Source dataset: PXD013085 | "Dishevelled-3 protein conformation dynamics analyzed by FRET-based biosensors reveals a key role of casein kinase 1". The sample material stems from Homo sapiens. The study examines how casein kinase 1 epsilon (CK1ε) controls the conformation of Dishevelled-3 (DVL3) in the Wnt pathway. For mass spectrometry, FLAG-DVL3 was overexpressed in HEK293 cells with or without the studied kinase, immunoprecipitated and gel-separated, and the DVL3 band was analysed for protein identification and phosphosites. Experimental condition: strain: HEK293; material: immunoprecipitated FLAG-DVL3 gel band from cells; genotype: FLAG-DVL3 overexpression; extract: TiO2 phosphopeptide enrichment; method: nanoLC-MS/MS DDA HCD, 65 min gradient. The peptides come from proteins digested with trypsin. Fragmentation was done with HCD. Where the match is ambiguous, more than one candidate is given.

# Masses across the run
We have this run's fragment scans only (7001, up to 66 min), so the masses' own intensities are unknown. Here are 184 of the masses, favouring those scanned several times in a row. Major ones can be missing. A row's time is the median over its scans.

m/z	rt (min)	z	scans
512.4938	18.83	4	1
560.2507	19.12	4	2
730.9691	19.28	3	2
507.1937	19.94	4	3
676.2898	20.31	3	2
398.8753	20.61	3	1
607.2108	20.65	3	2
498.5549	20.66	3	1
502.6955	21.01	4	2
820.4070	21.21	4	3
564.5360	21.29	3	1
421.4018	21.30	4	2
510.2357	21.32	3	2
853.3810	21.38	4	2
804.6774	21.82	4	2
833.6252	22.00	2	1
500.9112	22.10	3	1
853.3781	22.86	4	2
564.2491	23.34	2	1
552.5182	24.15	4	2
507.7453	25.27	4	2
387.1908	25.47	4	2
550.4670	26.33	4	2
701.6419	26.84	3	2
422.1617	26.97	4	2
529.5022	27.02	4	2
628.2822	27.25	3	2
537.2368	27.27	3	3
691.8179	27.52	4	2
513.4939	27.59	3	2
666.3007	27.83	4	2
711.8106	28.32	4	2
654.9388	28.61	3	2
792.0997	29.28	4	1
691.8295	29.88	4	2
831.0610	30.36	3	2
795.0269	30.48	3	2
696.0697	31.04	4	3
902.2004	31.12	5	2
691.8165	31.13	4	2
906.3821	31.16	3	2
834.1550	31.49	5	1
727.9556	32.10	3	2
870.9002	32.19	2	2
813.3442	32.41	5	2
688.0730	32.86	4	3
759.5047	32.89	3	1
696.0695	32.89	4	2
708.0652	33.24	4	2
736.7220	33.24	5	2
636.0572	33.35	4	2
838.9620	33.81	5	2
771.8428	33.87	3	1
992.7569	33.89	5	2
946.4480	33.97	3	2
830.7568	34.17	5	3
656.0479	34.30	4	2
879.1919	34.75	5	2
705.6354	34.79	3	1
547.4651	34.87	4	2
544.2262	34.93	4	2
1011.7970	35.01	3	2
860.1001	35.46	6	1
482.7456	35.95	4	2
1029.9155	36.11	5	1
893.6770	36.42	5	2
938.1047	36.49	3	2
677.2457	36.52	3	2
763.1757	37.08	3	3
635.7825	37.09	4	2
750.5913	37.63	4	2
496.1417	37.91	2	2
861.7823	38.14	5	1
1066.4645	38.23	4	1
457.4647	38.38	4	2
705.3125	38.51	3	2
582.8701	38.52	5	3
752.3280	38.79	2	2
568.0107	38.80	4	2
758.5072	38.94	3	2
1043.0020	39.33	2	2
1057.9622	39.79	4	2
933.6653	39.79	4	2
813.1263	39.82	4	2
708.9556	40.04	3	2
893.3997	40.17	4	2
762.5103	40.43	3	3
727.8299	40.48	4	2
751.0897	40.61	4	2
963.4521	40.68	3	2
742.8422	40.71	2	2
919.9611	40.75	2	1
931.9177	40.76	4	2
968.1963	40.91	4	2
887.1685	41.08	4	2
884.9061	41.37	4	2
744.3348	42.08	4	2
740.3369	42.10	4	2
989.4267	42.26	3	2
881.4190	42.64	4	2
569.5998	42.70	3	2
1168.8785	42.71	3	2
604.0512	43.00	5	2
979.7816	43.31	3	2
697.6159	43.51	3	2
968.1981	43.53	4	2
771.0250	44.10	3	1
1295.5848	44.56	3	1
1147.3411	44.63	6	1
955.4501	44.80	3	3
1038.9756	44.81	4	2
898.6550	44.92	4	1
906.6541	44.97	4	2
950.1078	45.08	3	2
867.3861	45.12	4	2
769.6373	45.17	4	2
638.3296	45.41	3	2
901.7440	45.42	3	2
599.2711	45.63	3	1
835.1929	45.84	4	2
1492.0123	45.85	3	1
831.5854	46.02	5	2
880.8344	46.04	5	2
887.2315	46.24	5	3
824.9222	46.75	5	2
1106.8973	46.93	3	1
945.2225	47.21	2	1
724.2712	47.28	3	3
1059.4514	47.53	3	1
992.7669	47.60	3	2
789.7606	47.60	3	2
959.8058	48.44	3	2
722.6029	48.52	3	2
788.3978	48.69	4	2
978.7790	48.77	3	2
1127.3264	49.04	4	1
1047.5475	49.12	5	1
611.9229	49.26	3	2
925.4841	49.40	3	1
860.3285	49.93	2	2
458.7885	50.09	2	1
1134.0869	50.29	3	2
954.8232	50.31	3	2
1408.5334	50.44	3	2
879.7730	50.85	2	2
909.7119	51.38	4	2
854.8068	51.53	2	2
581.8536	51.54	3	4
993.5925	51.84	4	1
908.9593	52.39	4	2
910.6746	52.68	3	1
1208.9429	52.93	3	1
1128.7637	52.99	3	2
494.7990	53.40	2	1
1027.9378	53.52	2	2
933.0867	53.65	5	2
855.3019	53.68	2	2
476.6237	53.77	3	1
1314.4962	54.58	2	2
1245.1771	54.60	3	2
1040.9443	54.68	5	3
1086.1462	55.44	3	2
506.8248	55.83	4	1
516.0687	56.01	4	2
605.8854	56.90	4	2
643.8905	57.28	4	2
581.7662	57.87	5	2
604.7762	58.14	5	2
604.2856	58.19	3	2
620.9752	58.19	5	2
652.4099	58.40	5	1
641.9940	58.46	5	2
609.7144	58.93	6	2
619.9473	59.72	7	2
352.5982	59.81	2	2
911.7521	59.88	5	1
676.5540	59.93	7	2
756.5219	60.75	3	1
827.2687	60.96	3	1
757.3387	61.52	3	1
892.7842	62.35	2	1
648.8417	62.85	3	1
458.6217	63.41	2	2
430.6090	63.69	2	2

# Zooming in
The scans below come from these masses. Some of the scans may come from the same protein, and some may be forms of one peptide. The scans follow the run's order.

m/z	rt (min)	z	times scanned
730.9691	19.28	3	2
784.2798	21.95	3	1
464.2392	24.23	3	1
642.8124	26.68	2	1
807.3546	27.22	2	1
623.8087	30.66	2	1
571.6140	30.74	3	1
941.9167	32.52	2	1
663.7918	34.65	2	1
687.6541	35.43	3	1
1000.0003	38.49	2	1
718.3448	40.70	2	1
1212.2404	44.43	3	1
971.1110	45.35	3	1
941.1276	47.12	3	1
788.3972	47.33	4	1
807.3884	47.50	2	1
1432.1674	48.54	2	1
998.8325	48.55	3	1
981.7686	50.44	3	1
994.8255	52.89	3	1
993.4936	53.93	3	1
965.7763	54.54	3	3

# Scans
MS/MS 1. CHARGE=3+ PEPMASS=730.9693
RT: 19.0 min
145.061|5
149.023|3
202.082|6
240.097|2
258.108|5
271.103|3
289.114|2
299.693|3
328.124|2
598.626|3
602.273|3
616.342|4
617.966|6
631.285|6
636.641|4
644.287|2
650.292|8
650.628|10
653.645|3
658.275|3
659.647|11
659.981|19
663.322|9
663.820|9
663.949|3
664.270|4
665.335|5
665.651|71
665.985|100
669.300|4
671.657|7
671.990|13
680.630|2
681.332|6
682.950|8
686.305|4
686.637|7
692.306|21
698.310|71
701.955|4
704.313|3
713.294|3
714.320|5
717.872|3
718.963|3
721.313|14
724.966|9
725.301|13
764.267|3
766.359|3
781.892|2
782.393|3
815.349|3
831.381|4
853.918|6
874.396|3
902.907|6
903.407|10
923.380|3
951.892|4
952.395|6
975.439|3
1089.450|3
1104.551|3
What each peak is: p-H3PO4^3 698.310 | p-NH3^3 725.301 | y16-H3PO4^2+i 903.407 | p-H2O^3 724.966 | y18^3 682.950 | y16-H3PO4^2 902.907 | b3 202.082 | y16^2+i 952.395 | y11^2 714.320 | y11-H3PO4^2 665.335 | b2 145.061 | y16^2 951.892 | y19^3 701.955 | y15-H3PO4^2 874.396 | y13-H3PO4^2 766.359 | b9 764.267 | y13^2 815.349 | y15^2 923.380 | y5^2 299.693 | b4-H2O 271.103 | b4 289.114 | b5-H2O 328.124
ID: SGGSGSESDHTTRS[+79.9663]S[+79.9663]LRGPR (prob. 20%); alternatively SGGSGSESDHT[+79.9663]TRSS[+79.9663]LRGPR (prob. 20%); alternatively SGGSGSESDHTT[+79.9663]RSS[+79.9663]LRGPR (prob. 15%); alternatively SGGSGSESDHT[+79.9663]TRS[+79.9663]SLRGPR (prob. 15%)
The peaks do not settle the modification site.

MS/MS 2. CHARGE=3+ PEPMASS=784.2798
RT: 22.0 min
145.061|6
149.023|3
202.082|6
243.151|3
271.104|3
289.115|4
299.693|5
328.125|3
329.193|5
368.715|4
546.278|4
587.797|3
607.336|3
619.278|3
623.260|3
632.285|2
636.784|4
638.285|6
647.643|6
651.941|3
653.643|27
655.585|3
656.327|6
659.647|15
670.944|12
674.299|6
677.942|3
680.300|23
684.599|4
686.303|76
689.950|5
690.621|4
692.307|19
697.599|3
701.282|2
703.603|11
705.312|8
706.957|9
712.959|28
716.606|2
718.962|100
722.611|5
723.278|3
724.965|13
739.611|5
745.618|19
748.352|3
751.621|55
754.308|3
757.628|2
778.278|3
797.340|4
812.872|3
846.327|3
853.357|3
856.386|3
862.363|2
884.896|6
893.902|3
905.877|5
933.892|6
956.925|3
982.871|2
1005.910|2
What each peak is: p-H3PO4^3 751.621 | y11-H3PO4^2 705.312 | b3 202.082 | b2 145.061 | y5^2 299.693 | y3 329.193 | b4 289.115 | y9-H3PO4^2 546.278 | y10-H3PO4^2 636.784 | p-H2O^3 778.278 | y13-H3PO4^2 846.327 | b5-H2O 328.125 | b4-H2O 271.104 | y11^2 754.308 | y6-NH3 748.352 | y4^2 243.151 | y16-H3PO4^2 982.871
ID: SGGSGSES[+79.9663]DHT[+79.9663]T[+79.9663]RSS[+79.9663]LRGPR (prob. 40%); alternatively SGGSGSES[+79.9663]DHT[+79.9663]TRS[+79.9663]S[+79.9663]LRGPR (prob. 25%); alternatively SGGSGSES[+79.9663]DHT[+79.9663]T[+79.9663]RS[+79.9663]SLRGPR (prob. 15%); alternatively SGGSGS[+79.9663]ESDHT[+79.9663]T[+79.9663]RSS[+79.9663]LRGPR (prob. 5%)
The peaks do not settle the modification site.

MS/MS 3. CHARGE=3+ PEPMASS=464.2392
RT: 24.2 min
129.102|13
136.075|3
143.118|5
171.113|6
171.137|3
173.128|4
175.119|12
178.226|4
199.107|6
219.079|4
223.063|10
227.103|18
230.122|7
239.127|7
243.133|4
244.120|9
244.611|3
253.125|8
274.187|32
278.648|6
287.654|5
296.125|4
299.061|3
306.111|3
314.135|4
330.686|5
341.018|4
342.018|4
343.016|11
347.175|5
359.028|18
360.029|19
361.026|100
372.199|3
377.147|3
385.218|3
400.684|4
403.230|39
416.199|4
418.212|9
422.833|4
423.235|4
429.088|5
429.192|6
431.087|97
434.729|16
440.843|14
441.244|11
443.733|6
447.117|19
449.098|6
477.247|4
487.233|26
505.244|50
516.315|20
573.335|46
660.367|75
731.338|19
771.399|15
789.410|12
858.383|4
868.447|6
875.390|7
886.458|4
What each peak is: y6 660.367 | b5 505.244 | y5 573.335 | y3 403.230 | y2 274.187 | b5-H2O 487.233 | y4 516.315 | b7 731.338 | PE internal 227.103 | y8-H2O^2 434.729 | y7-H2O 771.399 | y7 789.410 | y1 175.119 | b5-CH4SO 441.244 | b5-H2O^2 244.120 | b4 418.212 | b5^2 253.125 | b9 875.390 | b9-H2O^2 429.192 | y8^2 443.733 | PE-CO internal 199.107 | y8-H2O 868.447 | GL internal 171.113 | GL-CO internal 143.118 | b3 347.175 | y6^2 330.686 | SPE-H2O internal 296.125 | a5 477.247 | AM[+15.9949] internal 219.079 | b8-H2O^2 400.684 | y8 886.458 | SPE internal 314.135 | LE internal 243.133 | b5-NH3^2 244.611 | AM[+15.9949]AS internal 377.147 | y3-H2O 385.218 | M[+15.9949]AS internal 306.111
ID: KAM[+15.9949]ASPESGLEVR (prob. 99%)

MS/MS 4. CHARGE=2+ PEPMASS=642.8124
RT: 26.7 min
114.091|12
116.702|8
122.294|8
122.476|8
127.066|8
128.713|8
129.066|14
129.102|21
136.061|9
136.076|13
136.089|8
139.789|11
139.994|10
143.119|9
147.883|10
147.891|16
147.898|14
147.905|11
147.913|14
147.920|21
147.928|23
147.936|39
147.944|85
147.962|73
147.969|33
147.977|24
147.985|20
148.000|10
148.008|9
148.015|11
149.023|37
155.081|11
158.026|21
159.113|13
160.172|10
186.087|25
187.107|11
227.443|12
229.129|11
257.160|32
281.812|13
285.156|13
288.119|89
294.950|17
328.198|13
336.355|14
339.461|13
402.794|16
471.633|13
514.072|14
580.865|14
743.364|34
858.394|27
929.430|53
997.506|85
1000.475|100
What each peak is: y10 1000.475 | y3 288.119 | b11 997.506 | y9 929.430 | y7 743.364 | a4 257.160 | y8 858.394 | b3 186.087 | b4 285.156
ID: GGAVAADGRIEPGD (prob. 90%)

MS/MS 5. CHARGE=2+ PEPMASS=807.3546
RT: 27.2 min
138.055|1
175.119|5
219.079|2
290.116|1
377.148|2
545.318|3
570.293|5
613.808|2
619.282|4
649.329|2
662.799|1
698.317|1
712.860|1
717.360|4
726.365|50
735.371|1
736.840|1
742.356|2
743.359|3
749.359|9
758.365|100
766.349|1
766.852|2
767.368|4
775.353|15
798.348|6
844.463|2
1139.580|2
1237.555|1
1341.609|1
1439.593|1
What each peak is: p-H3PO4^2 758.365 | p-CH4SO^2 775.353 | p-H2O^2 798.348 | y10-H3PO4^2 570.293 | y1 175.119 | y10^2 619.282 | y4 545.318 | y7 844.463 | y11-H3PO4^2 613.808 | y12-H3PO4^2 649.329 | b4 377.148 | b2 219.079 | y10-H3PO4 1139.580 | y11^2 662.799 | b13-H3PO4 1341.609 | b3 290.116 | y12^2 698.317 | y10 1237.555 | b13 1439.593
ID: AM[+15.9949]ASPES[+79.9663]GLEVRDR (prob. 90%)

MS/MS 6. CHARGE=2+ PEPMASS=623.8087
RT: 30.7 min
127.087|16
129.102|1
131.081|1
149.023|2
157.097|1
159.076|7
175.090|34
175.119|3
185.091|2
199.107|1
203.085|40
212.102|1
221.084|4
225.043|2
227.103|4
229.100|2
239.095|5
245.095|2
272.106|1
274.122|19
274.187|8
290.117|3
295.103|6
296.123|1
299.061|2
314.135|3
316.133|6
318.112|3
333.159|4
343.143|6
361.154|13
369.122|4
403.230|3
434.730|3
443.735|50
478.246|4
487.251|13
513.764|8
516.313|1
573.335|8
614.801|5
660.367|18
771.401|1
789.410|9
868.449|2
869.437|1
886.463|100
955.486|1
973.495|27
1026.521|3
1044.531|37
Compared with scan 3, the neutral mass is about 144.09 Da lighter. Shared peaks include that scan's y2, y3, y4, y5, y6, y7, y8 and y8^2. Shifted by that mass: that scan's b3 to 203.085 (b2 here), b4 to 274.122 (b3 here), b5 to 361.154 (b4 here).
What each peak is: y8 886.463 | y8^2 443.735 | b2 203.085 | y10 1044.531 | a2 175.090 | y9 973.495 | b3 274.122 | y6 660.367 | y9^2 487.251 | b4 361.154 | y7 789.410 | y5 573.335 | y2 274.187 | y10-H2O^2 513.764 | AS internal 159.076 | b4-H2O 343.143 | p-H2O^2 614.801 | y9-H2O^2 478.246 | PE internal 227.103 | a4 333.159 | y8-H2O^2 434.730 | y1 175.119 | y10-H2O 1026.521 | MAS internal 290.117 | SPE internal 314.135 | y3 403.230 | SP internal 185.091 | y8-H2O 868.449 | y9-H2O 955.486 | PE-CO internal 199.107 | y4 516.313 | MAS-H2O internal 272.106 | SPE-H2O internal 296.123 | y8-NH3 869.437 | SP-CO internal 157.097 | AS-CO internal 131.081 | y7-H2O 771.401
ID: AMASPESGLEVR (prob. 99%)

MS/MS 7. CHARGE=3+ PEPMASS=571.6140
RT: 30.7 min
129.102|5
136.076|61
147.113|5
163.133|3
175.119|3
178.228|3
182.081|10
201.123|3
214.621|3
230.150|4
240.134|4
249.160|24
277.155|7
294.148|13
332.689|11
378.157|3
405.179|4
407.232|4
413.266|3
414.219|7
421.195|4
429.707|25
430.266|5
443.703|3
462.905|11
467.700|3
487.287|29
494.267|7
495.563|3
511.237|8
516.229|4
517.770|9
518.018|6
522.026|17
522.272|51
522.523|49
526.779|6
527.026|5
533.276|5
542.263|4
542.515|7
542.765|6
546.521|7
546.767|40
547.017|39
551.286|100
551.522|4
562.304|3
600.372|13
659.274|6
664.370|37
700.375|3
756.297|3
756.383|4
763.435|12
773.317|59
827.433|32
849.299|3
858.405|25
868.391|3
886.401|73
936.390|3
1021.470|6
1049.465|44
What each peak is: y5 551.286 | b9 886.401 | Imm-Y 136.076 | b8 773.317 | b10 1049.465 | y6 664.370 | y7 827.433 | y5-CH4SO 487.287 | a9 858.405 | IY-CO internal 249.160 | y2 294.148 | y6-CH4SO 600.372 | y7-CH4SO 763.435 | y6^2 332.689 | y4 494.267 | IY internal 277.155 | y7^2 414.219 | a10 1021.470 | b6 659.274 | y1 147.113 | y4-CH4SO 430.266 | y1-H2O 129.102 | y5-H2O 533.276 | GSIM[+15.9949] internal 405.179 | y2-CH4SO 230.150 | y3 407.232 | b10-H2O^2 516.229 | y14^2 756.383 | SI internal 201.123 | b8-NH3 756.297 | b9^2 443.703 | b9-H2O 868.391 | b8-H2O^2 378.157
ID: SNERGDGGIYIGSIM[+15.9949]K (prob. 99%)

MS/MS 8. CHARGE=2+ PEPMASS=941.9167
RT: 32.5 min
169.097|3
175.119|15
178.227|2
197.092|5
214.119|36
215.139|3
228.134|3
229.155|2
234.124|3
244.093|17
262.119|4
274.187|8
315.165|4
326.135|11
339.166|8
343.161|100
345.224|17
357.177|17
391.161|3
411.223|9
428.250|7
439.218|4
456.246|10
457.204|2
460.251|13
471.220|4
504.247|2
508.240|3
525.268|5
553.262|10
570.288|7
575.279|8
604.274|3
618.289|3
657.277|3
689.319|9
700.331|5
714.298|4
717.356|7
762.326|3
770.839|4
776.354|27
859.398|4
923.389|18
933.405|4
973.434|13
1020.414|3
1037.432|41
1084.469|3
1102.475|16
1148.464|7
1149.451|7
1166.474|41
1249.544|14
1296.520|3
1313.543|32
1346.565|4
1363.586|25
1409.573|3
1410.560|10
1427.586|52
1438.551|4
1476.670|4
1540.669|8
What each peak is: b3 343.161 | y12 1427.586 | y10 1166.474 | y9 1037.432 | b2 214.119 | y11 1313.543 | y7 776.354 | y12-CH4SO 1363.586 | y8 923.389 | NE internal 244.093 | NEI internal 357.177 | y3 345.224 | y10-CH4SO 1102.475 | y1 175.119 | y11-CH4SO 1249.544 | y4 460.251 | y9-CH4SO 973.434 | b3-NH3 326.135 | b5-NH3 553.262 | b4 456.246 | y12-NH3 1410.560 | y6 689.319 | y13 1540.669 | y2 274.187 | NEI-H2O internal 339.166 | y5 575.279 | b6 717.356 | a4 428.250 | b5 570.288 | y10-NH3 1149.451 | y10-H2O 1148.464 | b2-NH3 197.092 | b6-NH3 700.331 | NEIN internal 471.220 | b4-NH3 439.218 | a3 315.165 | p-NH3^2 933.405 | NF internal 262.119 | y13^2 770.839 | y12^2 714.298 | y13-CH4SO 1476.670 | NFE internal 391.161 | y11^2 657.277 | y9-NH3 1020.414 | y12-H2O 1409.573 | IN internal 228.134 | y13-NH3^2 762.326 | NF-CO internal 234.124 | y11-NH3 1296.520 | EINF internal 504.247
ID: VNEINFENM[+15.9949]SNDDAVR (prob. 99%)

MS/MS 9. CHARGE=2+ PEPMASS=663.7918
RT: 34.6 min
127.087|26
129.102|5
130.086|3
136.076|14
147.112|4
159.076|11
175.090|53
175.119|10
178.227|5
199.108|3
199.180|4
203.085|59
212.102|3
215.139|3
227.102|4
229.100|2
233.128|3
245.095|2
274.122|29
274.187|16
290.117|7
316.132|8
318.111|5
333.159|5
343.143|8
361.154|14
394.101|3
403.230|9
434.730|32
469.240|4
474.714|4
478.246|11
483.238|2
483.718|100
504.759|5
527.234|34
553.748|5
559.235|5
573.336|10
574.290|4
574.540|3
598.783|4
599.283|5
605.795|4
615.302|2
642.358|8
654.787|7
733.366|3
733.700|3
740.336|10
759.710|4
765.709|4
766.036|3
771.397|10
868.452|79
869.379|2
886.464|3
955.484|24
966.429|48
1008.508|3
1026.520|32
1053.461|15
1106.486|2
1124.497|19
Relative to scan 6, this peptide measures about 79.97 Da heavier. Shared peaks include that scan's b2, b3, b4, y1, y2, y3 and y5. Shifted by that mass, divided by the ion's charge: that scan's y6 to 740.336, y7 to 869.379, y8 to 966.429, y8^2 to 483.718, y9 to 1053.461.
What each peak is: y8^2 483.718 | y8-H3PO4 868.452 | b2 203.085 | a2 175.090 | y8 966.429 | y9^2 527.234 | y10-H3PO4 1026.520 | y8-H3PO4^2 434.730 | b3 274.122 | y9-H3PO4 955.484 | y10 1124.497 | y2 274.187 | y9 1053.461 | b4 361.154 | y9-H3PO4^2 478.246 | AS internal 159.076 | y7-H3PO4 771.397 | y5 573.336 | y1 175.119 | y6 740.336 | y3 403.230 | y6-H3PO4 642.358 | b4-H2O 343.143 | p-H2O^2 654.787 | MAS internal 290.117 | y10-H2O^2 553.748 | a4 333.159 | PE internal 227.102 | y8-H2O^2 474.714 | PES[+79.9663] internal 394.101 | PE-CO internal 199.108 | y7 869.379 | y10-H2O 1106.486
ID: AMASPES[+79.9663]GLEVR (prob. 99%)

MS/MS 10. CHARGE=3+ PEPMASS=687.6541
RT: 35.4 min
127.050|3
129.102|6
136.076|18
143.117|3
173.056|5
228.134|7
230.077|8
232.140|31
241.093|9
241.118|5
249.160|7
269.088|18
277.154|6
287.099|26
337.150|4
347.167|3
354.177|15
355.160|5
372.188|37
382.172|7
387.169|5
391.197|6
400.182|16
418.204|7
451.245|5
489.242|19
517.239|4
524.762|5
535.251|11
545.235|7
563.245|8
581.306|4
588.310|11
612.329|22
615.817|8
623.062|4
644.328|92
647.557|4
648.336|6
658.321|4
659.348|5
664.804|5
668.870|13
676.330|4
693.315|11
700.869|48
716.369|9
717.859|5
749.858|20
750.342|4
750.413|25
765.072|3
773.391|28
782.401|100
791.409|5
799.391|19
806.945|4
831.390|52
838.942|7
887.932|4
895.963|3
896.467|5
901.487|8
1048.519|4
What each peak is: y16-H3PO4^2 782.401 | y14-H3PO4^2 644.328 | y16^2 831.390 | y15-H3PO4^2 700.869 | a5 372.188 | y2 232.140 | y9 773.391 | b4 287.099 | y15^2 749.858 | y5 489.242 | y16-CH4SO^2 799.391 | b4-H2O 269.088 | Imm-Y 136.076 | b5 400.182 | y6 588.310 | a6 535.251 | y14^2 693.315 | y8 716.369 | b3 230.077 | y10 901.487 | b6 563.245 | y13-H3PO4^2 615.817 | IY-CO internal 249.160 | y4 418.204 | b5-H2O 382.172 | GGI internal 228.134 | b6-H2O 545.235 | y17-H3PO4^2 838.942 | GGIY internal 391.197 | a7 648.336 | IY internal 277.154 | y7 659.348 | y10^2 451.245 | b2 173.056 | y15-CH4SO^2 717.859 | y13^2 664.804 | y19-H3PO4^2+i 896.467 | y11^2 524.762 | b7-H2O 658.321 | y12^2 581.306 | b7 676.330 | y11 1048.519 | y17^2 887.932 | y3 347.167 | y19-H3PO4^2 895.963
ID: GDGGIYIGS[+79.9663]IM[+15.9949]KGGAVAADGR (prob. 99%)

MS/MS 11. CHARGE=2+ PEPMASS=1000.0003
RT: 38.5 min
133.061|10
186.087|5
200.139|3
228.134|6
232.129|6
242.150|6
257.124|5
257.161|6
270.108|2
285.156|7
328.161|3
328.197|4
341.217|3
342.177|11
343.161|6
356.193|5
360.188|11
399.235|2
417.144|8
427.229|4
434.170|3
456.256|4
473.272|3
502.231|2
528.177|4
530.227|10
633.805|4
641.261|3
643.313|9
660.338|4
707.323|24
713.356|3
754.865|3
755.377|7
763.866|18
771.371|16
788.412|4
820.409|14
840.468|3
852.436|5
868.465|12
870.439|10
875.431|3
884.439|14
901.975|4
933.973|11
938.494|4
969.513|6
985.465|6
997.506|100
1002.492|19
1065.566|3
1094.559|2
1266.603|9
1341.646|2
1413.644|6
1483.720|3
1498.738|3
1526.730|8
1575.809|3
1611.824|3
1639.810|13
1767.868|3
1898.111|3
Relative to scan 4, the neutral mass is about 714.38 Da heavier. The peaks in common include scan 4's b3, b4 and b11. Moved by the same mass: scan 4's y3 to 1002.492 (y9 here).
What each peak is: b11 997.506 | b15^2 707.323 | y9 1002.492 | b16^2 763.866 | b17^2 820.409 | b18^2 884.439 | b17 1639.810 | b10 868.465 | b19^2 933.973 | y3-H2O 342.177 | y3 360.188 | PGDM[+15.9949]L internal 530.227 | y1 133.061 | b14 1266.603 | PGDM[+15.9949]LL internal 643.313 | PGDM[+15.9949] internal 417.144 | b16 1526.730 | b9 755.377 | b4 285.156 | LQ internal 242.150 | a11 969.513 | QV internal 228.134 | y2 232.129 | y3-NH3 343.161 | a4 257.161 | y9-NH3 985.465 | b15 1413.644 | b3 186.087 | b5 356.193 | b14^2 633.805 | b6 427.229 | y9-CH4SO 938.494 | a5 328.197 | GRIE internal 456.256 | b17-CH4SO 1575.809 | a10 840.468 | QV-CO internal 200.139 | a17 1611.824 | y4 473.272 | b18-H2O^2 875.431 | b18 1767.868 | b16-H2O^2 754.865 | LQV internal 341.217 | a16 1498.738 | a6 399.235 | PGD internal 270.108 | b12 1094.559
ID: GGAVAADGRIEPGDM[+15.9949]LLQVN (prob. 99%)

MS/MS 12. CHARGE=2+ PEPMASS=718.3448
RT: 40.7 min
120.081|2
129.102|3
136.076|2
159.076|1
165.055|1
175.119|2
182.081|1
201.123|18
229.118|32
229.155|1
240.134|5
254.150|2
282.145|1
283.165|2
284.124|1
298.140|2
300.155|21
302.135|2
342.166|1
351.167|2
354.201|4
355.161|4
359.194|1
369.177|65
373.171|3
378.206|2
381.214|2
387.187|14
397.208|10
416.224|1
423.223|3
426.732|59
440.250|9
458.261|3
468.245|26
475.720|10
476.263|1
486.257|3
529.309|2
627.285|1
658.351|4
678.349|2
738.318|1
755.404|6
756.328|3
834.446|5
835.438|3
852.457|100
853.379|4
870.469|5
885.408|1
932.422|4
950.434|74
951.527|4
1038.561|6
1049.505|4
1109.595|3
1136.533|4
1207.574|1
What each peak is: y8-H3PO4 852.457 | y8 950.434 | b4-H2O 369.177 | y8-H3PO4^2 426.732 | b2 229.118 | b5-H2O 468.245 | b3 300.155 | a2 201.123 | b4 387.187 | y8^2 475.720 | y10-H3PO4 1038.561 | y7-H3PO4 755.404 | y8-H2O 932.422 | y6-H3PO4 658.351 | y10 1136.533 | y9 1049.505 | y9-H3PO4 951.527 | y7 853.379 | a5 458.261 | b5 486.257 | y6 756.328 | VPPE internal 423.223 | y11-H3PO4 1109.595 | y5-H3PO4 529.309 | y7-H3PO4^2 378.206 | SVPP internal 381.214 | y1 175.119 | y11 1207.574 | y6-H2O 738.318 | y4-H3PO4 416.224 | AS internal 159.076 | y5 627.285 | b3-H2O 282.145 | a4 359.194 | y9-H3PO4^2 476.263
ID: DLASVPPELTAS[+79.9663]R (prob. 55%); alternatively DLASVPPELT[+79.9663]ASR (prob. 45%)
The peaks do not settle the modification site.

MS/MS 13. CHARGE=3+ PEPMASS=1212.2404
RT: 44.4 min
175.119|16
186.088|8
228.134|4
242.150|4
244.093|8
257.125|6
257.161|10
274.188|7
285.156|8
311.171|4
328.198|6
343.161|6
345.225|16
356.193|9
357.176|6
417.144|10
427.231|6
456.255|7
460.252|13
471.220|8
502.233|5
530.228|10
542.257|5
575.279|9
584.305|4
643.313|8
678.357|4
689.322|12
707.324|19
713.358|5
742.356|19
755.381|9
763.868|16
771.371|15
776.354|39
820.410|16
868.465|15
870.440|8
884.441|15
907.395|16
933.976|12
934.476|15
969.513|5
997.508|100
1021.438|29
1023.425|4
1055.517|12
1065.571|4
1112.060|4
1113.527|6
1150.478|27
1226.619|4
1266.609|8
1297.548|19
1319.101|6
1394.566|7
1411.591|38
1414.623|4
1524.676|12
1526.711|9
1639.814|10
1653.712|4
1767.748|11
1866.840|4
What each peak is: b11 997.508 | y7 776.354 | y12 1411.591 | y9 1021.438 | y10 1150.478 | y11 1297.548 | b15^2 707.324 | b16^2 763.868 | b17^2 820.410 | y1 175.119 | y3 345.225 | y8 907.395 | b10 868.465 | b18^2 884.441 | b19^2+i 934.476 | y4 460.252 | b21^2 1055.517 | y13 1524.676 | y6 689.322 | b19^2 933.976 | y15 1767.748 | y2-NH3 257.161 | PGDM[+15.9949]L internal 530.228 | PGDM[+15.9949] internal 417.144 | b17 1639.814 | b9 755.381 | b5 356.193 | y5 575.279 | QVNE internal 471.220 | PGDM[+15.9949]LL internal 643.313 | b14 1266.609 | b4 285.156 | NE internal 244.093 | b3 186.088 | y2 274.188 | y12-NH3 1394.566 | GRIE internal 456.255 | NEI internal 357.176 | VNE internal 343.161 | y3-NH3 328.198 | y23^2 1319.101 | b6 427.231 | a11 969.513 | b7 542.257 | y14 1653.712 | LQ internal 242.150 | y16 1866.840 | QV internal 228.134 | b22^2 1112.060
ID: GGAVAADGRIEPGDM[+15.9949]LLQVNEINFENMSNDDAVR isolated at M+1 (prob. 99%)

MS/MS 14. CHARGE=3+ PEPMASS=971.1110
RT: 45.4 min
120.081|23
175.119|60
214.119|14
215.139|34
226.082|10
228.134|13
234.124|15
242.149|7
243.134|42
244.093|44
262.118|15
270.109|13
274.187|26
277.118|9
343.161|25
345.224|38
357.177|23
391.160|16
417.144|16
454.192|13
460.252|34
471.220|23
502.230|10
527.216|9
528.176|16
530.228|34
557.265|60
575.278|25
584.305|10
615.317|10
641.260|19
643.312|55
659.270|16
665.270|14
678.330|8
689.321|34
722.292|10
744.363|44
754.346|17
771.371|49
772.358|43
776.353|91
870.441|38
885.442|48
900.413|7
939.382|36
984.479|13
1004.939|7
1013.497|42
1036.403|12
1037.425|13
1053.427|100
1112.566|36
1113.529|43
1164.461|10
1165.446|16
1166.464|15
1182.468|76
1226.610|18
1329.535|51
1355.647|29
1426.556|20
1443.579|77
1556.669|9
Relative to scan 8, the neutral mass is about 1028.49 Da heavier. Shared peaks include that scan's y1, y2, y3, y4, y5, y6 and y7.
What each peak is: y9 1053.427 | y7 776.353 | y12 1443.579 | y10 1182.468 | y1 175.119 | y5-H2O 557.265 | PGDM[+15.9949]LL internal 643.312 | y11 1329.535 | b8 885.442 | NE internal 244.093 | a7 744.363 | b7 772.358 | b2 243.134 | b9 1013.497 | y3 345.224 | y8 939.382 | b10 1112.566 | y4 460.252 | y6 689.321 | a2 215.139 | PGDM[+15.9949]L internal 530.228 | b12 1355.647 | y2 274.187 | VNE internal 343.161 | y5 575.278 | NEI internal 357.177 | QVNE internal 471.220 | Imm-F 120.081 | y12-NH3 1426.556 | b6-H2O 641.260 | b11 1226.610 | b7-H2O 754.346 | b6 659.270 | PGDM[+15.9949] internal 417.144 | y10-NH3 1165.446 | NFE internal 391.160 | NF-CO internal 234.124 | NF internal 262.118 | VN internal 214.119 | y11^2 665.270 | QV internal 228.134 | PGD internal 270.109 | y9-NH3 1036.403 | y10-H2O 1164.461 | y12^2 722.292 | NE-H2O internal 226.082 | y13 1556.669 | FE internal 277.118 | y9^2 527.216 | y17-H2O^2 1004.939 | LQ internal 242.149
ID: IEPGDM[+15.9949]LLQVNEINFENM[+31.9898]SNDDAVR (prob. 85%)

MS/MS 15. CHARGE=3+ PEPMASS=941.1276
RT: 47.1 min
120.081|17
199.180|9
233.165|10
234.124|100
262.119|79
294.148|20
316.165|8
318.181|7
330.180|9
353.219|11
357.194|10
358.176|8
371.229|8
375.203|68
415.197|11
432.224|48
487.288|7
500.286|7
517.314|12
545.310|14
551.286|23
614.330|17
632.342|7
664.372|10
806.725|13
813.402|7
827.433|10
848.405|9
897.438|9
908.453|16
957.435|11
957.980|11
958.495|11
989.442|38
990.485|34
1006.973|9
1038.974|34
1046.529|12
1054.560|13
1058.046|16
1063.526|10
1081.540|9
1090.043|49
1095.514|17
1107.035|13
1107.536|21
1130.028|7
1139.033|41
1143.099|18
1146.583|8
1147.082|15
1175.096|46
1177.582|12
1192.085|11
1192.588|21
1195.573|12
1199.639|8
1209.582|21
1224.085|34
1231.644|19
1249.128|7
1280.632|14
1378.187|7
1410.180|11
Against scan 7, the neutral mass is about 1108.54 Da heavier. Recurring here: that scan's y2, y5, y6 and y7.
What each peak is: a2 234.124 | b2 262.119 | b3 375.203 | y21-H3PO4^2 1090.043 | b4 432.224 | y23-H3PO4^2 1175.096 | y21^2 1139.033 | y18^2 989.442 | y19^2 1038.974 | y23^2 1224.085 | y5 551.286 | y12-NH3 1209.582 | y21-CH4SO^2+i 1107.536 | y23-CH4SO^2+i 1192.588 | y2 294.148 | y24-H3PO4^2 1231.644 | y20^2 1095.514 | Imm-F 120.081 | b6-H2O 614.330 | y22-H3PO4^2+i 1147.082 | y24^2 1280.632 | b5 545.310 | y10 1054.560 | y21-CH4SO^2 1107.035 | a5 517.314 | y20-H3PO4^2 1046.529 | y22^2 1195.573 | b4-NH3 415.197 | y23-CH4SO^2 1192.085 | y18-CH4SO^2 957.435 | b3-H2O 357.194 | y7 827.433 | y6 664.372 | y19-CH4SO^2 1006.973 | b3-NH3 358.176 | LGIS internal 371.229 | y22-H3PO4^2 1146.583 | b6 632.342 | y15^2 813.402 | y5-CH4SO 487.288 | FLG internal 318.181 | y21-H2O^2 1130.028
ID: NFLGISIVGQS[+79.9663]NERGDGGIYIGSIM[+15.9949]K (prob. 99%)

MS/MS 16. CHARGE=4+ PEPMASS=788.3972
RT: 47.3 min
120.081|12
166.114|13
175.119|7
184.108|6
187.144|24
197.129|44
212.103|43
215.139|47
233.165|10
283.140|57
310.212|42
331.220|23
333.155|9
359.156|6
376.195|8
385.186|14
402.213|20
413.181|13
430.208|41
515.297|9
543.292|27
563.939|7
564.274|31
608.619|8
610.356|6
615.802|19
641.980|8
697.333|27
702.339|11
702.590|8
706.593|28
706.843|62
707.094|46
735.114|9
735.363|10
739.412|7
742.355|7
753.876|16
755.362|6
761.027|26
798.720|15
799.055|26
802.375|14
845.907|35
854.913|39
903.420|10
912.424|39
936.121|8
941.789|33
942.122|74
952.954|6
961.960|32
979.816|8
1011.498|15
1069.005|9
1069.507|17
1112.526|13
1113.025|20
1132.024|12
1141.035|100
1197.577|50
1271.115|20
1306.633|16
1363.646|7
What each peak is: y19^2 1141.035 | y24^3+i 942.122 | y24^4+i 706.843 | PNA internal 283.140 | y20^2 1197.577 | b2 215.139 | y24^4+2i 707.094 | b2-H2O 197.129 | PN internal 212.103 | b3-H2O 310.212 | PNAF internal 430.208 | y14^2 912.424 | y13^2 854.913 | y13-H2O^2 845.907 | y24^3 941.789 | y15^2 961.960 | y24^4 706.593 | PNAFI internal 543.292 | y11^2 697.333 | y19^3 761.027 | y20^3+i 799.055 | a2 187.144 | y2 331.220 | y18^2+i 1113.025 | y21^2 1271.115 | y10^2 615.802 | y17^2+i 1069.507 | y22^2 1306.633 | y12^2 753.876 | y20^3 798.720 | y16^2 1011.498 | y2^2 166.114 | y18^2 1112.526 | y19-H2O^2 1132.024 | Imm-F 120.081 | y14-H2O^2 903.420 | y17^2 1069.005 | NAF internal 333.155 | y14^3 608.619 | y6^2 376.195 | y23^2 1363.646 | y1 175.119 | b7-H2O 739.412 | GSDV internal 359.156 | PN-CO internal 184.108 | y15-H2O^2 952.954 | b6 610.356
ID: ITIPNAFIGSDVVDW[+15.9949]LYHNVEGFTDRR (prob. 90%)

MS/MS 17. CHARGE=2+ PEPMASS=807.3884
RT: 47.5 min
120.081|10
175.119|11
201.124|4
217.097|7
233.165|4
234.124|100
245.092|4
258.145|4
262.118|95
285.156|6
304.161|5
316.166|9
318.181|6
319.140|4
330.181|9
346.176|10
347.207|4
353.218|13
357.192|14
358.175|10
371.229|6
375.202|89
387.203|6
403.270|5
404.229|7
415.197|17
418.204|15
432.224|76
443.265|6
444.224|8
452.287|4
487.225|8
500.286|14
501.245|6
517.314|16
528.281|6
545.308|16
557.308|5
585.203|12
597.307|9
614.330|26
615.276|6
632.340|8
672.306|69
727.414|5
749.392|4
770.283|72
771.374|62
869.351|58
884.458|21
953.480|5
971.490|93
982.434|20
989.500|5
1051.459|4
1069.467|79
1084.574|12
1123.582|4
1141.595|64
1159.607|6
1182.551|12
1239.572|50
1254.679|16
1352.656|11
Relative to scan 15, the neutral mass is about 1207.60 Da lighter. Shared peaks include that scan's b2, b3, b4, b5 and b6.
What each peak is: a2 234.124 | b2 262.118 | y9-H3PO4 971.490 | b3 375.202 | y9 1069.467 | b4 432.224 | y6 770.283 | y6-H3PO4 672.306 | y11-H3PO4 1141.595 | y7-H3PO4 771.374 | y7 869.351 | y11 1239.572 | b6-H2O 614.330 | y8-H3PO4 884.458 | y8 982.434 | b4-NH3 415.197 | y12-H3PO4 1254.679 | b5 545.308 | a5 517.314 | y3 418.204 | b3-H2O 357.192 | y10-H3PO4 1084.574 | y10 1182.551 | y4 585.203 | y1 175.119 | y12 1352.656 | Imm-F 120.081 | b3-NH3 358.175 | y4-H3PO4 487.225 | b6 632.340 | a4 404.229 | FLG internal 318.181 | LGIS internal 371.229 | VGQ internal 285.156 | b5-NH3 528.281 | y2 304.161 | b7-H2O 727.414 | a3 347.207 | GIS internal 258.145 | b2-NH3 245.092 | IS internal 201.124 | y9-H2O 1051.459
ID: NFLGISIVGQS[+79.9663]NER (prob. 99%)

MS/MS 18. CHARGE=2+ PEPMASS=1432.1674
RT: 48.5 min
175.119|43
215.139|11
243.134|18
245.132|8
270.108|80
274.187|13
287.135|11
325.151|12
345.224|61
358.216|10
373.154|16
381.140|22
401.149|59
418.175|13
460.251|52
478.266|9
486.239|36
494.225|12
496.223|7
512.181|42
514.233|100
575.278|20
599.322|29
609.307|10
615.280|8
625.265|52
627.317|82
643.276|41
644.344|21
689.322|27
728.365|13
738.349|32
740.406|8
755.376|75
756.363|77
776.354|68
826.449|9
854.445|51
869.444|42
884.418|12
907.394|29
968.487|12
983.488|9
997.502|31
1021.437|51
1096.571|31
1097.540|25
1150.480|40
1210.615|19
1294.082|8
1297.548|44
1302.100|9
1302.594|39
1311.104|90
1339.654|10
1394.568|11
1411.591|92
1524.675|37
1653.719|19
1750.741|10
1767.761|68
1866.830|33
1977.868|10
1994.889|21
Against scan 14, this peptide measures about 47.99 Da lighter. The peaks in common include scan 14's b2, y1, y2, y3, y4, y5, y6 and y7.
What each peak is: PGDML internal 514.233 | y12 1411.591 | y23^2 1311.104 | PGDMLL internal 627.317 | PGD internal 270.108 | b7 756.363 | y7 776.354 | y15 1767.761 | y3 345.224 | PGDM internal 401.149 | b6-H2O 625.265 | y4 460.251 | y9 1021.437 | y11 1297.548 | y1 175.119 | b8 869.444 | b6 643.276 | y10 1150.480 | y23-NH3^2 1302.594 | y13 1524.675 | y16 1866.830 | b7-H2O 738.349 | b10 1096.571 | b9 997.502 | y8 907.394 | y6 689.322 | y17 1994.889 | y5 575.278 | y14 1653.719 | b11 1210.615 | b2 243.134 | y2 274.187 | a7 728.365 | b5-H2O 494.225 | a2 215.139 | y12-NH3 1394.568 | MLL internal 358.216 | b12 1339.654 | y17-NH3 1977.868 | y15-NH3 1750.741 | y23-H2O^2 1302.100 | ML internal 245.132 | a6 615.280
ID: IEPGDMLLQVNEINFENMSNDDAVR (prob. 99%)

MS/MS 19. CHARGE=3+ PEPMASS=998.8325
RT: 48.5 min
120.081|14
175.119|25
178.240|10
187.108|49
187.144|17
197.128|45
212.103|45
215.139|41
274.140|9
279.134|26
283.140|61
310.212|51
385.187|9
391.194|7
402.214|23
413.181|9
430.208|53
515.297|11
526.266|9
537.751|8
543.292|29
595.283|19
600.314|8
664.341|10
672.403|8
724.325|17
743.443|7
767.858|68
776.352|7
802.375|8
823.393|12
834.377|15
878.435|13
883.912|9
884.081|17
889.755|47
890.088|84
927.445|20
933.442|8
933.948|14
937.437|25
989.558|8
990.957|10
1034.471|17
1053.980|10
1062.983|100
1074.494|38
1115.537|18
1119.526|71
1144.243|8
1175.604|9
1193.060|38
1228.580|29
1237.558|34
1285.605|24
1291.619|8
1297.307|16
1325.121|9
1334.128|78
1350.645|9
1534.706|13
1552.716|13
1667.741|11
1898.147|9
Compared with scan 16, the neutral mass is about 156.08 Da lighter. Recurring here: scan 16's b2 and y1. Moved by the same mass, divided by the ion's charge: scan 16's y10^2 to 537.751 (y9^2 here), y14^2 to 834.377 (y13^2 here), y15^2 to 883.912 (y14^2 here), y16^2 to 933.442 (y15^2 here), y17^2 to 990.957 (y16^2 here).
What each peak is: y18^2 1062.983 | y23^3+i 890.088 | y23^2 1334.128 | y19^2 1119.526 | y12-H2O^2 767.858 | PNA internal 283.140 | PNAF internal 430.208 | b3-H2O 310.212 | y23^3 889.755 | b2-H2O 197.128 | PN internal 212.103 | b2 215.139 | y9 1074.494 | y20^2 1193.060 | y10 1237.558 | y21^2 1228.580 | PNAFI internal 543.292 | y8 937.437 | y1 175.119 | y22^2 1285.605 | y24^3 927.445 | y5 595.283 | y6 724.325 | y17^2 1034.471 | a2 187.144 | y13^2 834.377 | y15^2+i 933.948 | Imm-F 120.081 | y12-H2O 1534.706 | y12 1552.716 | y7 823.393 | y13 1667.741 | y18-H2O^2 1053.980 | y16^2 990.957 | y23-H2O^2 1325.121 | y11 1350.645 | y14^2 883.912 | y15^2 933.442 | PNAFIG internal 600.314 | y9^2 537.751 | y3 391.194
ID: ITIPNAFIGSDVVDW[+15.9949]LYHNVEGFTDR (prob. 90%)

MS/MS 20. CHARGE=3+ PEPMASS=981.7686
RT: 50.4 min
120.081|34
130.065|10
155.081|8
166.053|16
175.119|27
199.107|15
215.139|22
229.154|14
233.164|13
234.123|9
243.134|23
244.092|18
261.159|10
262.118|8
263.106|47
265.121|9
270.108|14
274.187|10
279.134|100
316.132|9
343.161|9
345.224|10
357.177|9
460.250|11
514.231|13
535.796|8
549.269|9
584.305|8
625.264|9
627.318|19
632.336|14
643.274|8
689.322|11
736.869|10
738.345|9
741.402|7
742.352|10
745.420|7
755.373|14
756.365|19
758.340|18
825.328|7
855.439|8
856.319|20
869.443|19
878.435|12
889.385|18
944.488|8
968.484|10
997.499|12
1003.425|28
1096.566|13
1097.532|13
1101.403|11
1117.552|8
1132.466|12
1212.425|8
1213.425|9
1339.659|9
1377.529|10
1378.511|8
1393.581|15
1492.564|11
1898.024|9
Against scan 18, this peptide measures about 79.96 Da heavier. The peaks in common include that scan's b9, b10, b12, y1, y2, y3, y4 and y6. Shifted by that mass: scan 18's y7 to 856.319, y9 to 1101.403.
What each peak is: y5-H2O^2 279.134 | Imm-F 120.081 | y9-H3PO4 1003.425 | y1 175.119 | b2 243.134 | a2 215.139 | y7 856.319 | PGDMLL internal 627.318 | b8 869.443 | b7 756.365 | y7-H3PO4 758.340 | y8-H3PO4 889.385 | NE internal 244.092 | y12-H3PO4 1393.581 | PGD internal 270.108 | b10 1096.566 | PGDML internal 514.231 | b9 997.499 | y10-H3PO4 1132.466 | y9 1101.403 | y6 689.322 | y4 460.250 | y2 274.187 | y3 345.224 | b7-H2O 738.345 | y10-NH3 1213.425 | NEI internal 357.177 | NF-CO internal 234.123 | b6-H2O 625.264 | VNE internal 343.161 | b12 1339.659 | b6 643.274 | PG internal 155.081 | y10-H2O 1212.425 | NF internal 262.118
ID: IEPGDMLLQVNEINFENMS[+79.9663]NDDAVR (prob. 99%)

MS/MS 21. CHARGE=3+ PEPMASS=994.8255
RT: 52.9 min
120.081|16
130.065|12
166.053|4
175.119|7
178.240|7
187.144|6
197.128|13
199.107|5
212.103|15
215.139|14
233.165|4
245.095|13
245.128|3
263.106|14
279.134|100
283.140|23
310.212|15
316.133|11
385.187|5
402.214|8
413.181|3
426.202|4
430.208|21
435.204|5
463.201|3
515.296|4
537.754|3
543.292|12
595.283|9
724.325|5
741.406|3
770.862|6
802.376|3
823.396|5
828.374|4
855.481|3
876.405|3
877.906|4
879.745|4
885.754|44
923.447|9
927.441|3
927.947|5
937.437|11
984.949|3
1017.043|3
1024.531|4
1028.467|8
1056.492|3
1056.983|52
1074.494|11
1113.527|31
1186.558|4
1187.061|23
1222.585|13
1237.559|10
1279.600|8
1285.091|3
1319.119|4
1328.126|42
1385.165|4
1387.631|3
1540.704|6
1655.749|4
Compared with scan 19, this peptide measures about 12.02 Da lighter. Shared peaks include scan 19's y1, y5, y6, y7, y8, y9, y9^2 and y10. Moved by the same mass, divided by the ion's charge: scan 19's y12 to 1540.704, y13 to 1655.749, y13^2 to 828.374, y14^2 to 877.906, y15^2 to 927.441.
What each peak is: y18^2 1056.983 | y23^3 885.754 | y23^2 1328.126 | y19^2 1113.527 | y20^2 1187.061 | PNA internal 283.140 | PNAF internal 430.208 | Imm-F 120.081 | PN internal 212.103 | b3-H2O 310.212 | b2 215.139 | b2-H2O 197.128 | y21^2 1222.585 | PNAFI internal 543.292 | y8 937.437 | y9 1074.494 | y10 1237.559 | y5 595.283 | y24^3 923.447 | y17^2 1028.467 | y22^2 1279.600 | y1 175.119 | a2 187.144 | y12 1540.704 | y12^2 770.862 | y15^2+i 927.947 | y6 724.325 | y7 823.396 | y23-H2O^2 1319.119 | y14^2 877.906 | y13 1655.749 | y13^2 828.374 | y9^2 537.754 | y15^2 927.441 | y16^2 984.949 | y9-H2O 1056.492
ID: ITIPNAFIGSDVVDW[+3.9949]LYHNVEGFTDR (prob. 90%)

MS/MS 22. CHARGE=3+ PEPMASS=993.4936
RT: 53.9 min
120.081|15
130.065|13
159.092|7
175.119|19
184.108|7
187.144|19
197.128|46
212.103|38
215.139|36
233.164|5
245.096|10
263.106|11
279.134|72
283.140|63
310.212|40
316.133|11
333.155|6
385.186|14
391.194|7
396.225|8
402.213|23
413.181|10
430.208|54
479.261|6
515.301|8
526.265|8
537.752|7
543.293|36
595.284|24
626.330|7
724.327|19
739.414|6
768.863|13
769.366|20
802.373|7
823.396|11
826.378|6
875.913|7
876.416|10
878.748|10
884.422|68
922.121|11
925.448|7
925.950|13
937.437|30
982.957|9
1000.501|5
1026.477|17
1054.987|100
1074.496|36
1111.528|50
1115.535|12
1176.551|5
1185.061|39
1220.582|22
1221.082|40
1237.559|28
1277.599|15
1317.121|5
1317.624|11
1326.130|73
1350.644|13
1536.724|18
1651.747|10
Relative to scan 21, the neutral mass is about 4.00 Da lighter. The peaks in common include that scan's y1, y5, y6, y7, y8, y9, y9^2 and y10. Moved by the same mass, divided by the ion's charge: that scan's y12 to 1536.724, y12^2 to 768.863, y13 to 1651.747, y13^2 to 826.378, y14^2 to 875.913.
What each peak is: y18^2 1054.987 | y23^2 1326.130 | y23^3 884.422 | PNA internal 283.140 | PNAF internal 430.208 | y19^2 1111.528 | b2-H2O 197.128 | b3-H2O 310.212 | y21^2+i 1221.082 | y20^2 1185.061 | PN internal 212.103 | b2 215.139 | PNAFI internal 543.293 | y9 1074.496 | y8 937.437 | y10 1237.559 | y5 595.284 | y21^2 1220.582 | y12^2+i 769.366 | y1 175.119 | y6 724.327 | a2 187.144 | y12 1536.724 | y17^2 1026.477 | y22^2 1277.599 | Imm-F 120.081 | y11 1350.644 | y15^2+i 925.950 | y12^2 768.863 | y24^3 922.121 | y23-NH3^2 1317.624 | y7 823.396 | y13 1651.747 | y14^2+i 876.416 | y16^2 982.957 | IPNA internal 396.225 | y3 391.194 | y9^2 537.752 | y15^2 925.448 | Imm-W 159.092 | PN-CO internal 184.108 | y14^2 875.913 | y13^2 826.378 | b7-H2O 739.414 | NAF internal 333.155 | y23-H2O^2 1317.121 | y20-NH3^2 1176.551
ID: ITIPNAFIGSDVVDWLYHNVEGFTDR (prob. 99%)

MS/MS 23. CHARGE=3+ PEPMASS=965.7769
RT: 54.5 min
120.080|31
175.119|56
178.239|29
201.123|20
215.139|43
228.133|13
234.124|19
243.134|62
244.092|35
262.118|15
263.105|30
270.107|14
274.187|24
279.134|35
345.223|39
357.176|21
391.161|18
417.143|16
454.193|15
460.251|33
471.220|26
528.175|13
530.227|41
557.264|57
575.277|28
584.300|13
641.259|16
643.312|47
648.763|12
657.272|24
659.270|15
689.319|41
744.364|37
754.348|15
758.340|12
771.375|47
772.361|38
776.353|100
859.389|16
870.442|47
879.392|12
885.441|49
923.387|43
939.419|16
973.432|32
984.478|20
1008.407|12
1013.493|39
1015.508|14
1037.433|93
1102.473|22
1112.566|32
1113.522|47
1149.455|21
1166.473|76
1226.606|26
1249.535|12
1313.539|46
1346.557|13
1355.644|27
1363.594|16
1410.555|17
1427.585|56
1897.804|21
Relative to scan 14, the neutral mass is about 16.00 Da lighter. Shared peaks include scan 14's b12, y1, y2, y3, y4, y5, y6 and y7. Shifted by that mass, divided by the ion's charge: that scan's y8 to 923.387, y9 to 1037.433, y10 to 1166.473, y11 to 1313.539, y11^2 to 657.272.
What each peak is: y7 776.353 | y9 1037.433 | y10 1166.473 | b2 243.134 | y5-H2O 557.264 | y12 1427.585 | y1 175.119 | b8 885.441 | PGDM[+15.9949]LL internal 643.312 | y11 1313.539 | y8 923.387 | a2 215.139 | PGDM[+15.9949]L internal 530.227 | y6 689.319 | b9 1013.493 | y3 345.223 | b7 772.361 | a7 744.364 | NE internal 244.092 | y5-H2O^2 279.134 | y4 460.251 | b10 1112.566 | y9-CH4SO 973.432 | Imm-F 120.080 | y5 575.277 | b12 1355.644 | b11 1226.606 | QVNE internal 471.220 | y11^2 657.272 | y2 274.187 | y10-CH4SO 1102.473 | y10-NH3 1149.455 | NEI internal 357.176 | NF-CO internal 234.124 | NFE internal 391.161 | y12-NH3 1410.555 | y12-CH4SO 1363.594 | PGDM[+15.9949] internal 417.143 | b6-H2O 641.259 | y8-CH4SO 859.389 | b6 659.270 | b7-H2O 754.348 | NF internal 262.118 | PGD internal 270.107 | QV internal 228.133 | y11-NH3^2 648.763 | y11-CH4SO 1249.535 | y7-H2O 758.340
ID: IEPGDM[+15.9949]LLQVNEINFENM[+15.9949]SNDDAVR (prob. 85%); alternatively IEP[+15.9949]GDMLLQVNEINFENM[+15.9949]SNDDAVR (prob. 10%)
The peaks do not settle the modification site.

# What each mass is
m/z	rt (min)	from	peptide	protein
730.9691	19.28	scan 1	SGGSGSESDHTTRS[+79.9663]S[+79.9663]LRGPR (only a guess)	DVL3, if the peptide is right
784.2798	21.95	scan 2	SGGSGSES[+79.9663]DHT[+79.9663]T[+79.9663]RSS[+79.9663]LRGPR (site uncertain)	DVL3
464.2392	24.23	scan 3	KAM[+15.9949]ASPESGLEVR	DVL3
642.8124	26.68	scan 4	GGAVAADGRIEPGD	DVL3 (or a close relative)
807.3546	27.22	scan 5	AM[+15.9949]ASPES[+79.9663]GLEVRDR	DVL3
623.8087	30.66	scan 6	AMASPESGLEVR	DVL3
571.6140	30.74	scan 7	SNERGDGGIYIGSIM[+15.9949]K	DVL3 (or a close relative)
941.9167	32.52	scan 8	VNEINFENM[+15.9949]SNDDAVR	DVL3
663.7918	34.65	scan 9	AMASPES[+79.9663]GLEVR	DVL3
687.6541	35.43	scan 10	GDGGIYIGS[+79.9663]IM[+15.9949]KGGAVAADGR	DVL3 (or a close relative)
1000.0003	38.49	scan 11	GGAVAADGRIEPGDM[+15.9949]LLQVN	DVL3 (or a close relative)
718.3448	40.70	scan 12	DLASVPPELTAS[+79.9663]R (site uncertain)	DVL3
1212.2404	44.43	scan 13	GGAVAADGRIEPGDM[+15.9949]LLQVNEINFENMSNDDAVR isolated at M+1	DVL3
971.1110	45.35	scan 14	IEPGDM[+15.9949]LLQVNEINFENM[+31.9898]SNDDAVR	DVL3
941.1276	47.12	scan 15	NFLGISIVGQS[+79.9663]NERGDGGIYIGSIM[+15.9949]K	DVL3 (or a close relative)
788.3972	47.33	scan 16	ITIPNAFIGSDVVDW[+15.9949]LYHNVEGFTDRR	DVL3
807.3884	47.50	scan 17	NFLGISIVGQS[+79.9663]NER	DVL3 (or a close relative)
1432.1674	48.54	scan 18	IEPGDMLLQVNEINFENMSNDDAVR	DVL3
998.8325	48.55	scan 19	ITIPNAFIGSDVVDW[+15.9949]LYHNVEGFTDR	DVL3
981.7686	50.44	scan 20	IEPGDMLLQVNEINFENMS[+79.9663]NDDAVR	DVL3
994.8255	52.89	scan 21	ITIPNAFIGSDVVDW[+3.9949]LYHNVEGFTDR	DVL3
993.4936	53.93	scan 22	ITIPNAFIGSDVVDWLYHNVEGFTDR	DVL3
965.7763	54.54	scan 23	IEPGDM[+15.9949]LLQVNEINFENM[+15.9949]SNDDAVR (site uncertain)	DVL3

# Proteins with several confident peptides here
- Scans 2, 3, 4, 5, 6, 7, 8, 9, 10, 11, 12, 13, 14, 15, 16, 17, 18, 19, 20, 21, 22 and 23: 16 peptides of Segment polarity protein dishevelled homolog DVL-3 (DVL3, Q92997). These scans cover residues 258-317, 417-431, 436-462, 598-617 and 686-698 of its 716 residues. 6 of the peptides could also come from a close relative. Scan 1 may belong here too.